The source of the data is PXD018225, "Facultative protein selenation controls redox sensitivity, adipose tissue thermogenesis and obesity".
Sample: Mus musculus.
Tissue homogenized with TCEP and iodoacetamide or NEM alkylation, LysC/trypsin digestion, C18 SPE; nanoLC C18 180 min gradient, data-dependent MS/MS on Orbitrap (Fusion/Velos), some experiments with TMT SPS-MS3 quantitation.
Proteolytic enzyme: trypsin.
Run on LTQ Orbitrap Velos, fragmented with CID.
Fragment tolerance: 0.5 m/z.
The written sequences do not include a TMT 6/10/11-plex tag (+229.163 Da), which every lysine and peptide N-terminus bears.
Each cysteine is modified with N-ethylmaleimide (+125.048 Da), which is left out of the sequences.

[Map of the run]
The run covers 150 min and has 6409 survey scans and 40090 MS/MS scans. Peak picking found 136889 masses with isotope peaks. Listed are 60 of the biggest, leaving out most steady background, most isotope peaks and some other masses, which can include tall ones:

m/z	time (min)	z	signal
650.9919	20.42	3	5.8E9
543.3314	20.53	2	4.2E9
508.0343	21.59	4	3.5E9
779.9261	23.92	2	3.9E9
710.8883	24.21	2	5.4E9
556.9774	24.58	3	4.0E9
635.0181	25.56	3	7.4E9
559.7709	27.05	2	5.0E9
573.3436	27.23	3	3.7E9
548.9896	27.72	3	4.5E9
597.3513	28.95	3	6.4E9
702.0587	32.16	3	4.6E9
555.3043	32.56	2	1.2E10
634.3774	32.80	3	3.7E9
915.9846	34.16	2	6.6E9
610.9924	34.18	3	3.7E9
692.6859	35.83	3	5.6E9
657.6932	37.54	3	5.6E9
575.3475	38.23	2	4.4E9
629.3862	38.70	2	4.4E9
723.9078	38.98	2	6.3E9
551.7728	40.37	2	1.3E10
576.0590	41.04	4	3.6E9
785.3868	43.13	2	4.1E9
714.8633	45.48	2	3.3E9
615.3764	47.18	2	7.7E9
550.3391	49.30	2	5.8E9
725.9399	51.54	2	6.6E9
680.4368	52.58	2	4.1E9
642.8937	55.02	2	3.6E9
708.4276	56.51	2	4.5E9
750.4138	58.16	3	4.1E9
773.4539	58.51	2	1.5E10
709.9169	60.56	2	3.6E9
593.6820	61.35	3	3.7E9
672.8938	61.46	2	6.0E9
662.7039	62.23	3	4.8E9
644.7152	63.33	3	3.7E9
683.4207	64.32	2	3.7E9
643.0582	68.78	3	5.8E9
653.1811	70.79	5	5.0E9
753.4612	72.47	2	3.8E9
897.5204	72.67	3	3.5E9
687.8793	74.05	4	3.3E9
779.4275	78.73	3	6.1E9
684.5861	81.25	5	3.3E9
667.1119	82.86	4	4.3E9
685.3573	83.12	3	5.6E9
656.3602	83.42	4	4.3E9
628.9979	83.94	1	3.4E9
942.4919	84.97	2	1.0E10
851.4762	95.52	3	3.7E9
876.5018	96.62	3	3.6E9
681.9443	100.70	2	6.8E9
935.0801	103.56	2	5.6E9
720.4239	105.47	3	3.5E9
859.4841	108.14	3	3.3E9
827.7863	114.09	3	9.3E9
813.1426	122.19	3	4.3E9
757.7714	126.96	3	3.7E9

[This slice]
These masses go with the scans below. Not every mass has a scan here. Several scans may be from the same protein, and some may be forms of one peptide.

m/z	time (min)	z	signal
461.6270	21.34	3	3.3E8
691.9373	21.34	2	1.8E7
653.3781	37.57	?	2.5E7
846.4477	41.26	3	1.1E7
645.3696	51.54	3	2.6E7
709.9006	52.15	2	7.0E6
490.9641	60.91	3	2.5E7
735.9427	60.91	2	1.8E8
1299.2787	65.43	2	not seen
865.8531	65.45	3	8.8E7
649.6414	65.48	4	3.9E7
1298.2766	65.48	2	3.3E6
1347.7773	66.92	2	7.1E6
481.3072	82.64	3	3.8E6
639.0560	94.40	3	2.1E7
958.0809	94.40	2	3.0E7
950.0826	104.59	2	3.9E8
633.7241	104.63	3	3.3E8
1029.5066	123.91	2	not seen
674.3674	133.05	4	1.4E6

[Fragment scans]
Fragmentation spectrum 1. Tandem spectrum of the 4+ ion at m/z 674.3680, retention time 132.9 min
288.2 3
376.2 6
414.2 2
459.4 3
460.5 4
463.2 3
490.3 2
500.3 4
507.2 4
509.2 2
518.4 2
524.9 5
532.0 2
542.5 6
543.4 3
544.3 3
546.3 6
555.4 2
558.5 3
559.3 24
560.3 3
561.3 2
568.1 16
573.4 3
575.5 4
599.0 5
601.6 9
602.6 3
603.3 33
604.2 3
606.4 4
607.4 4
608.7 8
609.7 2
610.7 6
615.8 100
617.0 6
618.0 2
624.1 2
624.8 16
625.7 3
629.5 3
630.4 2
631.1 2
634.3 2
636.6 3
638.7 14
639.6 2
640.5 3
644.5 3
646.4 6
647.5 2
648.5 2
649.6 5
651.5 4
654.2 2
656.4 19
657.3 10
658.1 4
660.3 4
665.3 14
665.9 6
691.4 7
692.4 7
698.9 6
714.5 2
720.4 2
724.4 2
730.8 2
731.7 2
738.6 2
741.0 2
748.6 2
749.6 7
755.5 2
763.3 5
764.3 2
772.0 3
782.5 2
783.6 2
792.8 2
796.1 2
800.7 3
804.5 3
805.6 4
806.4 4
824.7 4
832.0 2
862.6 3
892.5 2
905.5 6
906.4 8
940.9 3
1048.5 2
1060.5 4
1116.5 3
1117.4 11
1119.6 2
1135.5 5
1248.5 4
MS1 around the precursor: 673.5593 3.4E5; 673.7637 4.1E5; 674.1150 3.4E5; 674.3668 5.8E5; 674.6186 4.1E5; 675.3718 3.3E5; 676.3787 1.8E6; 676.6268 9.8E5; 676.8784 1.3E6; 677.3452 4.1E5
Matched peaks: none made
Likeliest peptide: unassigned

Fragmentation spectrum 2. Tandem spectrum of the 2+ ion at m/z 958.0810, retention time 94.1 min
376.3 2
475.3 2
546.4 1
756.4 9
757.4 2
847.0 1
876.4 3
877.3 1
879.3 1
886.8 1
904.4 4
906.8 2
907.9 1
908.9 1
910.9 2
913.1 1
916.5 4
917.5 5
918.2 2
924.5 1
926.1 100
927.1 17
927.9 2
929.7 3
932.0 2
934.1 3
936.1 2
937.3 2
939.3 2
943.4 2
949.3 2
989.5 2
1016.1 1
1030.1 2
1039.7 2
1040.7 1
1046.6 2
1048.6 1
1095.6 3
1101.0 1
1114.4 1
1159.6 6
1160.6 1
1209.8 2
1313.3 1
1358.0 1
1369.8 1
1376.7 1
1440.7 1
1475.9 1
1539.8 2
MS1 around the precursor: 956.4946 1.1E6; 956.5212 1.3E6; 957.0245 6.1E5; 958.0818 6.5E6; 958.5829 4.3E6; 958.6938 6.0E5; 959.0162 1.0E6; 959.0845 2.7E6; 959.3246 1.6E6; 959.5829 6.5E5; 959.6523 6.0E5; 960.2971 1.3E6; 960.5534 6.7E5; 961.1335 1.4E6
Matched peaks:
376.3,y1
475.3,y2
546.4,y3
756.4,y5
1039.7,y8
876.4,b7
989.5,b8
1159.6,b10
1440.7,b13
1539.8,b14
949.3,precursor-18^2
757.4,y5 iso1
877.3,b7 iso1
1040.7,y8 iso1
1160.6,b10 iso1
Likeliest peptide: GNM(+15.99)GTGILGLPLAVK [99%]
Protein: Proton-coupled amino acid transporter 2 (Slc36a2, Q8BHK3)

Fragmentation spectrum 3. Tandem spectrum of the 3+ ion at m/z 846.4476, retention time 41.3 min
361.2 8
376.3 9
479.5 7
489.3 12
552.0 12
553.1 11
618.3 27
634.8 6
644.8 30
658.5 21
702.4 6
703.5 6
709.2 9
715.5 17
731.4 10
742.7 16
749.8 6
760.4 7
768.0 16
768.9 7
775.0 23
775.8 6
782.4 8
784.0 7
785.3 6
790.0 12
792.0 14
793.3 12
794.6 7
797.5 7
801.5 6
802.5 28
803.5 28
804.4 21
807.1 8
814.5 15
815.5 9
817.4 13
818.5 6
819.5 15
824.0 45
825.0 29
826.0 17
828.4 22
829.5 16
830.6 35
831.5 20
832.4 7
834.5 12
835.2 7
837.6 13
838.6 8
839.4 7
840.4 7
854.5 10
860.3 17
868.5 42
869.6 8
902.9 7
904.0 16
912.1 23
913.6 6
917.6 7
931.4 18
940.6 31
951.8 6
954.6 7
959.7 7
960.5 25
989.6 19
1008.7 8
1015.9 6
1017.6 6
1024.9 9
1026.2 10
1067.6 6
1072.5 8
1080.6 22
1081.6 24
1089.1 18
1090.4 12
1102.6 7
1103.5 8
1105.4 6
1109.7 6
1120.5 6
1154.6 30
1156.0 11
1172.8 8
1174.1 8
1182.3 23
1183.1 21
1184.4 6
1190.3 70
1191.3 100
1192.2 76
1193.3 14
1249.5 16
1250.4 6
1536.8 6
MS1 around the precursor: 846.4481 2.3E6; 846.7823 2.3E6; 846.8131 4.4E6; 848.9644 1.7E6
Matched peaks:
376.3,y1
658.5,y4
715.5,y5
802.5,y6
931.4,y7
644.8,y8^2
775.0,y10^2
904.0,y12^2
960.5,y13^2
1024.9,y14^2
1089.1,y15^2
361.2,b1
489.3,b2
618.3,b3
731.4,b4
860.3,b5
1120.5,b7
1249.5,b8
868.5,b10^2
912.1,b11^2
940.6,b12^2
1017.6,b14^2
1081.6,b15^2
913.6,y7-18
830.6,y11-18^2
1102.6,b7-18
1103.5,b7-17
1008.7,b14-18^2
1250.4,b8 iso1
Likeliest peptide: MQEIEEMEKESGPGQK [99%]
Protein: SRSF protein kinase 1 (Srpk1, O70551)

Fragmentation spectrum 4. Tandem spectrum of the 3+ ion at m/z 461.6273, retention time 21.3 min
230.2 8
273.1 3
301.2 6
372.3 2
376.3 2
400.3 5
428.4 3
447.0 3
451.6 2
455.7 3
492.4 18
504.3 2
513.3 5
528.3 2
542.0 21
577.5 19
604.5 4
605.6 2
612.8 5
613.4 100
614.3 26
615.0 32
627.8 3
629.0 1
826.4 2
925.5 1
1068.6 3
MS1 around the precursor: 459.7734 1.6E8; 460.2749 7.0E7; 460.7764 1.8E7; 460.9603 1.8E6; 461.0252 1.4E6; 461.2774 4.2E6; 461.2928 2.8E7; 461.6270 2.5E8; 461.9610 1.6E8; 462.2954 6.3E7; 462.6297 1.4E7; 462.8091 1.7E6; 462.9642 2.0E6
Matched peaks:
376.3,y1
513.3,y2
492.4,y7^2
542.0,y8^2
301.2,b1
400.3,b2
613.4,b4
273.1,a1
372.3,a2
614.3,b4 iso1
Likeliest peptide: AVGRGLSHK [99%]
Protein: Proline-rich coiled-coil 2C (Prrc2c, S4R294)

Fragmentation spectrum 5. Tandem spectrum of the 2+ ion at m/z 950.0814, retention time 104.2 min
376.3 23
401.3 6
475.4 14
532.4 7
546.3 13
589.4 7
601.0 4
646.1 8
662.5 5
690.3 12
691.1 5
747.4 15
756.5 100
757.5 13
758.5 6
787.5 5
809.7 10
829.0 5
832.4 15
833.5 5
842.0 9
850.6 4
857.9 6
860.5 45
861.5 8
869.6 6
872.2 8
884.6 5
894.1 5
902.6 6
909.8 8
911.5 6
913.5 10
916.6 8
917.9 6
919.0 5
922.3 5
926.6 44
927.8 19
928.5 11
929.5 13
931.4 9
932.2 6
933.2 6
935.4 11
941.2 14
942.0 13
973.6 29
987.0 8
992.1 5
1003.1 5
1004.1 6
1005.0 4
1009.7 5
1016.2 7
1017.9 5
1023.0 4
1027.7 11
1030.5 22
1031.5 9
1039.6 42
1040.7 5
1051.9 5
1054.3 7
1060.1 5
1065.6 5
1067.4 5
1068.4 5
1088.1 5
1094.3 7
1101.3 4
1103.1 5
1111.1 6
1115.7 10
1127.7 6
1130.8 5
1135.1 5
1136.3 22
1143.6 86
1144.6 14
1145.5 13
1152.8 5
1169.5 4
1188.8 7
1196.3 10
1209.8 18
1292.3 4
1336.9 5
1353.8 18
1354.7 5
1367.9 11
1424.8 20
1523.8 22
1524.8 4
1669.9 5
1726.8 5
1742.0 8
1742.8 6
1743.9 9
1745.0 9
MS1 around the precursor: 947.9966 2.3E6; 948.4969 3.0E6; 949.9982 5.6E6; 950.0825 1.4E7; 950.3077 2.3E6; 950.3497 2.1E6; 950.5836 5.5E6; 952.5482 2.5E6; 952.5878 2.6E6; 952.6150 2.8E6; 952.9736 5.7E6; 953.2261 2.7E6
Relative to scan 2, this peptide measures about 16.00 Da lighter. The peaks in common include that scan's y1, y2, y3, y5 and y8. Moved by the same mass: scan 2's b7 to 860.5, b8 to 973.6, b10 to 1143.6, b13 to 1424.8, b14 to 1523.8.
Matched peaks:
376.3,y1
475.4,y2
546.3,y3
756.5,y5
869.6,y6
926.6,y7
1039.6,y8
1152.8,y9
1209.8,y10
1367.9,y12
401.3,b2
532.4,b3
589.4,b4
690.3,b5
747.4,b6
860.5,b7
973.6,b8
1030.5,b9
1143.6,b10
1353.8,b12
1424.8,b13
1523.8,b14
832.4,a7
1115.7,a10
941.2,precursor-18^2
691.1,b5 iso1
757.5,y5 iso1
861.5,b7 iso1
927.8,y7 iso1
1031.5,b9 iso1
1040.7,y8 iso1
1144.6,b10 iso1
1354.7,b12 iso1
1524.8,b14 iso1
Likeliest peptide: GNMGTGILGLPLAVK [99%]
Protein: Proton-coupled amino acid transporter 2 (Slc36a2, Q8BHK3)

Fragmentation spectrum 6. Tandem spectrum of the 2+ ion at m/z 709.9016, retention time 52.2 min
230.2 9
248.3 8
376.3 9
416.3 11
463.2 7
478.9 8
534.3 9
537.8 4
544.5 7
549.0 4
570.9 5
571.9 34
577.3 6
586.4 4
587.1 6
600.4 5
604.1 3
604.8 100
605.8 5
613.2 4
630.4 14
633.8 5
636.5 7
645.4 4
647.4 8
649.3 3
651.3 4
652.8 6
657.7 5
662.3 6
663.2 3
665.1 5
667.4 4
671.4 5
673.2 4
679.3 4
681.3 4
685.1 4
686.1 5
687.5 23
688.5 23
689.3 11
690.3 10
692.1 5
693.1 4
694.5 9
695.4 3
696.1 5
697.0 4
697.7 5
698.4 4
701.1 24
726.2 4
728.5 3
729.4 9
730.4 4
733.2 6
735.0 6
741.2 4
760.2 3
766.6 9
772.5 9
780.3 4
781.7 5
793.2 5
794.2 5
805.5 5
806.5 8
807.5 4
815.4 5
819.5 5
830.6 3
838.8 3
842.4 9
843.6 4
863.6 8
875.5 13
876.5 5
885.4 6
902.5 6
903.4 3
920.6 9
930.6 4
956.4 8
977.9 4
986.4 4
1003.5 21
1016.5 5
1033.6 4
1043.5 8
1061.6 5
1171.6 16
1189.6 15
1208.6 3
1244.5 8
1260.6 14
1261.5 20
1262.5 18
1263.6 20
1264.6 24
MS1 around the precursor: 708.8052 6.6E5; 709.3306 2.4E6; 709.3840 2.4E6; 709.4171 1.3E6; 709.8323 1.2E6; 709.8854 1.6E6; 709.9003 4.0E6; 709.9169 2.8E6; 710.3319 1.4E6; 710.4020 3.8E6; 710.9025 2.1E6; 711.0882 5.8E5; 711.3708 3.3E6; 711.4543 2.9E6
Matched peaks:
376.3,y1
463.2,y2
534.3,y3
647.4,y4
875.5,y5
1003.5,y6
416.3,b1
544.5,b2
772.5,b3
885.4,b4
956.4,b5
1043.5,b6
630.4,y4-17
701.1,precursor-18^2
876.5,y5 iso1
Likeliest peptide: WQCLASK [90%]
Protein: Cytochrome P450 CYP4F13 (Cyp4f13, Q99N19)

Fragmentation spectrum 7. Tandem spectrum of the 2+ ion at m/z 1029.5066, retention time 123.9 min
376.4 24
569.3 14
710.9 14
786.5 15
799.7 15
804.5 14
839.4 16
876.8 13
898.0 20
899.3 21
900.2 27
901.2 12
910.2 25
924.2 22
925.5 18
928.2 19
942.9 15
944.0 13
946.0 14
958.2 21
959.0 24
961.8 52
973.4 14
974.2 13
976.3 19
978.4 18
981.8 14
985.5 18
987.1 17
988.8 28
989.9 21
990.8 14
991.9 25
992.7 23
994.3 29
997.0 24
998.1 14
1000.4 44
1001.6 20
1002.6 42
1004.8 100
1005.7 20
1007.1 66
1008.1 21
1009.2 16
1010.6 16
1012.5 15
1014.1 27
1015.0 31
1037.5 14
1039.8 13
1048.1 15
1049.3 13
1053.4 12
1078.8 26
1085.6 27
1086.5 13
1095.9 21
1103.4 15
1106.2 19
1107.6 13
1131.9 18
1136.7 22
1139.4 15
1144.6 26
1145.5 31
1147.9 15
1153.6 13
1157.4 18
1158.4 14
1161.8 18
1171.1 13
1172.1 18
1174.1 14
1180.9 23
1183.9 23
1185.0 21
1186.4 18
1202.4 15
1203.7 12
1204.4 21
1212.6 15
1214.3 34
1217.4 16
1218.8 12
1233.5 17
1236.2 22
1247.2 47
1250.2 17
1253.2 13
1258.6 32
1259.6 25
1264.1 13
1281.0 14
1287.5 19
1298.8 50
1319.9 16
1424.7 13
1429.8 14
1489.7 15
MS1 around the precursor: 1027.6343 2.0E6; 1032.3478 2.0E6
Matched peaks: none made
Likeliest peptide: unknown

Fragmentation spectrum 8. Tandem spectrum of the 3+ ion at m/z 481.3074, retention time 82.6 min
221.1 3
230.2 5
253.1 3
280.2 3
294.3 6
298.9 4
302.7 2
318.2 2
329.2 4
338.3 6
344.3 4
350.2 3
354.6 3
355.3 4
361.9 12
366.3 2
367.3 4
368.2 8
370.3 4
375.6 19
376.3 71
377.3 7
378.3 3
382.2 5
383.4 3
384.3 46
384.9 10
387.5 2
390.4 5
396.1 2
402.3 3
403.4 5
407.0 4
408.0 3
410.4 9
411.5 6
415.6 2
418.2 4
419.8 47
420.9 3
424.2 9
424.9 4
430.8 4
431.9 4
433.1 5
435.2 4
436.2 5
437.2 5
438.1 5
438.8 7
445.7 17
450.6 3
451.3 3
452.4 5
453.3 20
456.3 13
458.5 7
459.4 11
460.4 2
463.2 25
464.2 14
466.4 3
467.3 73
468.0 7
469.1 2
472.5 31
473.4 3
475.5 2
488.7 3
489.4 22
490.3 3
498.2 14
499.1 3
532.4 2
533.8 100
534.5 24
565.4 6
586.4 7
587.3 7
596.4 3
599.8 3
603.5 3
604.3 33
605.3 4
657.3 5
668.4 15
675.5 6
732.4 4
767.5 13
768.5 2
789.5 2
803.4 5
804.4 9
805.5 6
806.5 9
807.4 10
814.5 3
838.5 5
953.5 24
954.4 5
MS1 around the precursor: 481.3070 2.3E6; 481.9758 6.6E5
Matched peaks:
376.3,y1
489.4,y2
604.3,y3
675.5,y4
445.7,y6^2
456.3,b2
668.4,b4
767.5,b5
384.3,b5^2
838.5,b6
419.8,b6^2
953.5,b7
533.8,b8^2
586.4,y3-18
377.3,y1 iso1
490.3,y2 iso1
605.3,y3 iso1
768.5,b5 iso1
954.4,b7 iso1
Likeliest peptide: IIPDVADLK [99%]
Protein: Protein EFR3 homolog A (Efr3a, Q8BG67)

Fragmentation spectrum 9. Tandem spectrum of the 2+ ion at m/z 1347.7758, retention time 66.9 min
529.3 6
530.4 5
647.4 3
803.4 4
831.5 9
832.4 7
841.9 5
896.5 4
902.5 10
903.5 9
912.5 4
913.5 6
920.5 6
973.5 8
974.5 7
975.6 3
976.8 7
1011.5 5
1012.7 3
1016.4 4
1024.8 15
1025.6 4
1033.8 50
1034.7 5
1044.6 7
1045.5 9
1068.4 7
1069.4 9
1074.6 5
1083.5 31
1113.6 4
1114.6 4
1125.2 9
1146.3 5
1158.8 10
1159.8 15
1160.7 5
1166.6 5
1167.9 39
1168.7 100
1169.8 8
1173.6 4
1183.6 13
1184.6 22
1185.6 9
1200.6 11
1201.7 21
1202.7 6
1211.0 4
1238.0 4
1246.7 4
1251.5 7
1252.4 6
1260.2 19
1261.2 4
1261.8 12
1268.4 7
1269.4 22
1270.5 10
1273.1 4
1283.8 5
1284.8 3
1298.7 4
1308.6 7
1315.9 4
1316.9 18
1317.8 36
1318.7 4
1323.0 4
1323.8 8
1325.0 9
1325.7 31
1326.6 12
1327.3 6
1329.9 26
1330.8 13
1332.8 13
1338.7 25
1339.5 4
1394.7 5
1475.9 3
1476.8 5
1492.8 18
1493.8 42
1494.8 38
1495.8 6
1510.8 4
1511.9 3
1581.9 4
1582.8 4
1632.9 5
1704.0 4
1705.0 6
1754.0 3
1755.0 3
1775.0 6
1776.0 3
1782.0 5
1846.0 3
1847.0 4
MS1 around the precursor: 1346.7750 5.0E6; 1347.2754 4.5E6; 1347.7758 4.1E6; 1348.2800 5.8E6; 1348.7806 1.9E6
Matched peaks:
529.3,y5
913.5,y9
1113.6,y11
1184.6,y12
1493.8,y15
1024.8,y21^2
1167.9,y24^2
831.5,b6
902.5,b7
973.5,b8
1044.6,b9
1200.6,b10
1033.8,b19^2
1083.5,b20^2
1260.2,b24^2
1166.6,y12-18
1475.9,y15-18
1476.8,y15-17
1632.9,y16-17
1704.0,y17-17
1775.0,y18-17
1846.0,y19-17
1183.6,b10-17
1492.8,b13-17
803.4,a6
1269.4,a11
1114.6,y11 iso1
1185.6,y12 iso1
1494.8,y15 iso1
1776.0,y18-17 iso1
1847.0,y19-17 iso1
Likeliest peptide: ESLSGQAAARPLVATVGLN(+0.98)VPASVR isolated at M+1 [85%]
Protein: Cytochrome b-c1 complex subunit Rieske, mitochondrial (Uqcrfs1, Q9CR68)

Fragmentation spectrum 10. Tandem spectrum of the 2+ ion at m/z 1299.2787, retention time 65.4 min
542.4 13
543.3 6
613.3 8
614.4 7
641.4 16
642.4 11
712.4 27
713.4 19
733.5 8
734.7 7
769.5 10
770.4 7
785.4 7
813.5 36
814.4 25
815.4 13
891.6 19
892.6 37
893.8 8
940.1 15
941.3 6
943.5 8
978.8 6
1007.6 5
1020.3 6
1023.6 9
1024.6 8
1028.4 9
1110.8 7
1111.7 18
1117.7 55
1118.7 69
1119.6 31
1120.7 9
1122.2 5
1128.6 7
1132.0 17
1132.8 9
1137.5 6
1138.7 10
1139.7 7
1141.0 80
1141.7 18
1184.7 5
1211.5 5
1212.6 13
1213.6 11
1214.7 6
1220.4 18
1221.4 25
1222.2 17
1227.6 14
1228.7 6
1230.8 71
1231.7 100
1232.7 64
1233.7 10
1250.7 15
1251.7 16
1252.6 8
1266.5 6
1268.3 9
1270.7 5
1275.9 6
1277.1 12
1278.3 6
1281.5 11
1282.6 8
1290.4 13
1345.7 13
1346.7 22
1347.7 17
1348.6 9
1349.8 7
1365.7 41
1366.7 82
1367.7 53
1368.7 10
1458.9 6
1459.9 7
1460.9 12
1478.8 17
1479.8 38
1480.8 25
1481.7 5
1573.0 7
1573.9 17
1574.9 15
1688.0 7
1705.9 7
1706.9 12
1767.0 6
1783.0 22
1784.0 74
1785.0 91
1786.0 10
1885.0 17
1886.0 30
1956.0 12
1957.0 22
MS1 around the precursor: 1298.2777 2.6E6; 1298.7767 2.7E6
Matched peaks:
733.5,y2
891.6,y4
1117.7,y6
1230.8,y7
1345.7,y8
1458.9,y9
1573.0,y10
1783.0,y12
542.4,b3
641.4,b4
712.4,b5
813.5,b6
1023.6,b8
1137.5,b9
1250.7,b10
1365.7,b11
1478.8,b12
1460.9,b12-18
1688.0,b14-17
613.3,a4
785.4,a6
543.3,b3 iso1
1024.6,b8 iso1
Likeliest peptide: SPQVATPLNLDLPESAKK isolated at M+2 [55%] or SPQVATPLN(+0.98)LDLPESAKK isolated at M+1 [40%]
The 1 Da shift has two readings: isotope or deamidation.
Protein: Proton-coupled amino acid transporter 2 (Slc36a2, Q8BHK3)

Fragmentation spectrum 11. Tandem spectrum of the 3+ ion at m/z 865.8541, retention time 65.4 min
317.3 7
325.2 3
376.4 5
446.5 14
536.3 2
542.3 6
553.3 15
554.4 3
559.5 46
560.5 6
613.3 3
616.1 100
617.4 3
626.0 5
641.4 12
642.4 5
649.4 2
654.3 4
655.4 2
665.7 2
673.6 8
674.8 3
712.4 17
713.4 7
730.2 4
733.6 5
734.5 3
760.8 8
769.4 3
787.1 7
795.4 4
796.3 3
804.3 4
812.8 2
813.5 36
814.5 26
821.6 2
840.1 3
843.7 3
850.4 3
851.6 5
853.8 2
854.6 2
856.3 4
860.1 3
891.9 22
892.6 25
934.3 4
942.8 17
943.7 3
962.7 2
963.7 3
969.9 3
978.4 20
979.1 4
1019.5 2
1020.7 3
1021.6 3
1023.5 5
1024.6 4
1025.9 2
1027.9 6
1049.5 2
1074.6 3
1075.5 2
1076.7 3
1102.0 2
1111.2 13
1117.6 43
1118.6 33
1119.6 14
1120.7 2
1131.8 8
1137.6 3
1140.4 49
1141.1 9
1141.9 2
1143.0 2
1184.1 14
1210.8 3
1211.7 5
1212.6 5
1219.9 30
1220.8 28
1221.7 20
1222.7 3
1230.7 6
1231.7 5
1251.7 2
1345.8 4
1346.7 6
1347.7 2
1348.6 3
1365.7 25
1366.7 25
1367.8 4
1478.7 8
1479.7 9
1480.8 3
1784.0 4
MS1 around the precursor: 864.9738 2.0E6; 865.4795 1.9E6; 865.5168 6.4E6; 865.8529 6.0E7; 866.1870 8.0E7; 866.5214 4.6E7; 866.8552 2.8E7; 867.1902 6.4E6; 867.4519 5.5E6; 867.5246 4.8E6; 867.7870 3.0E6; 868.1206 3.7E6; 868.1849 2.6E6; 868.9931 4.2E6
Matched peaks:
376.4,y1
733.6,y2
446.5,y4^2
1020.7,y5
1117.6,y6
559.5,y6^2
1230.7,y7
616.1,y7^2
1345.8,y8
787.1,y10^2
891.9,y12^2
942.8,y13^2
978.4,y14^2
1140.4,y17^2
317.3,b1
542.3,b3
641.4,b4
712.4,b5
813.5,b6
1023.5,b8
1137.6,b9
626.0,b10^2
1365.7,b11
1478.7,b12
795.4,b6-18
613.3,a4
642.4,b4 iso1
713.4,b5 iso1
1118.6,y6 iso1
1231.7,y7 iso1
1366.7,b11 iso1
1479.7,b12 iso1
Likeliest peptide: SPQVATPLNLDLPESAKK [99%]
Protein: Proton-coupled amino acid transporter 2 (Slc36a2, Q8BHK3)

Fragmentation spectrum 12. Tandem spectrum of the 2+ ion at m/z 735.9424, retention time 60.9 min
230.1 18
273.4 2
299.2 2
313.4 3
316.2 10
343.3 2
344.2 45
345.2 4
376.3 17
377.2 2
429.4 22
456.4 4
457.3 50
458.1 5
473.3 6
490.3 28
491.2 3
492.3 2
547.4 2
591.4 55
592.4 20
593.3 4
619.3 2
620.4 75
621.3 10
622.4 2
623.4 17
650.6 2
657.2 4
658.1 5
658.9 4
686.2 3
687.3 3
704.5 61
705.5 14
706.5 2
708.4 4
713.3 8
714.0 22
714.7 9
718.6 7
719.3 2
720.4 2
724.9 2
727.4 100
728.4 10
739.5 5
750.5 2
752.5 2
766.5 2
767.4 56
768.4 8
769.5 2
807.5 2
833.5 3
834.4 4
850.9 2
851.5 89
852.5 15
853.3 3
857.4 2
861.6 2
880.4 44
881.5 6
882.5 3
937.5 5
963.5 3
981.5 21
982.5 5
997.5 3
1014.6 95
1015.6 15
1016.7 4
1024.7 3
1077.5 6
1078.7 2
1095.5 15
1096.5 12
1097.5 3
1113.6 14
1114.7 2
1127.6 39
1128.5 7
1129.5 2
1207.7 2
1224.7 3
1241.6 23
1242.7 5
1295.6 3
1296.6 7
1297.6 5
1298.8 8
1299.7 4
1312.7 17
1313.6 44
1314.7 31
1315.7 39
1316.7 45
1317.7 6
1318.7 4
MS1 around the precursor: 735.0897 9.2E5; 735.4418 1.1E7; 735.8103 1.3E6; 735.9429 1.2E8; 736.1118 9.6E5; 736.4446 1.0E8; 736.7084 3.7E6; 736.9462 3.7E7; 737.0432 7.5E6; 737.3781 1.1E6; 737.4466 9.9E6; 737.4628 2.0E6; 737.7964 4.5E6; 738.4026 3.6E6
Matched peaks:
376.3,y1
490.3,y2
591.4,y3
704.5,y4
851.5,y5
1014.6,y6
1127.6,y7
344.2,b1
457.3,b2
620.4,b3
767.4,b4
880.4,b5
981.5,b6
1095.5,b7
473.3,y2-17
833.5,y5-18
834.4,y5-17
997.5,y6-17
963.5,b6-18
1077.5,b7-18
316.2,a1
429.4,a2
727.4,precursor-18^2
377.2,y1 iso1
458.1,b2 iso1
491.2,y2 iso1
621.3,b3 iso1
705.5,y4 iso1
768.4,b4 iso1
852.5,y5 iso1
881.5,b5 iso1
982.5,b6 iso1
1015.6,y6 iso1
1096.5,b7 iso1
1128.5,y7 iso1
Likeliest peptide: NLYFLTNK [99%]
Protein: Protein EFR3 homolog A (Efr3a, Q8BG67)

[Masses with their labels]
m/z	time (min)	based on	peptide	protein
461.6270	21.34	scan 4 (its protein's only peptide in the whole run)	AVGRGLSHK	Prrc2c (rests on one peptide)
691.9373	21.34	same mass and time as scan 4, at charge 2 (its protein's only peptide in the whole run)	AVGRGLSHK	Prrc2c (rests on one peptide)
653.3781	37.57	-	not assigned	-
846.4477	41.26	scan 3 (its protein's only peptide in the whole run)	MQEIEEMEKESGPGQK	Srpk1 (rests on one peptide)
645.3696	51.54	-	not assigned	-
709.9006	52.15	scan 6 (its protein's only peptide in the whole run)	WQCLASK	Cyp4f13 (rests on one peptide)
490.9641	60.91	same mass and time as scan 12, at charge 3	NLYFLTNK	Efr3a
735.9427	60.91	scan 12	NLYFLTNK	Efr3a
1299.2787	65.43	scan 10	SPQVATPLNLDLPESAKK isolated at M+2 (uncertain)	Slc36a2
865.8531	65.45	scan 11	SPQVATPLNLDLPESAKK	Slc36a2
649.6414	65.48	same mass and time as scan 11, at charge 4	SPQVATPLNLDLPESAKK	Slc36a2
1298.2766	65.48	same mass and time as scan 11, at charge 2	SPQVATPLNLDLPESAKK	Slc36a2
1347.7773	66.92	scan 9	ESLSGQAAARPLVATVGLN(+0.98)VPASVR isolated at M+1	Uqcrfs1
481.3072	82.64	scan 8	IIPDVADLK	Efr3a
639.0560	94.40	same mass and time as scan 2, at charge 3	GNM(+15.99)GTGILGLPLAVK	Slc36a2
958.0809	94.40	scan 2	GNM(+15.99)GTGILGLPLAVK	Slc36a2
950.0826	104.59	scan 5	GNMGTGILGLPLAVK	Slc36a2
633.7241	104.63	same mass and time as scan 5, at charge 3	GNMGTGILGLPLAVK	Slc36a2
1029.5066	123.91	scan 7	not assigned	-
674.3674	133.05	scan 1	not assigned	-

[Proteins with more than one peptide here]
- Scans 2, 5, 10 and 11: 2 peptides of Proton-coupled amino acid transporter 2 (Slc36a2, Q8BHK3). These scans cover residues 9-26 and 61-75 of its 478 residues.
- Scans 8 and 12: 2 peptides of Protein EFR3 homolog A (Efr3a, Q8BG67). These scans cover residues 499-507 and 655-662 of its 819 residues.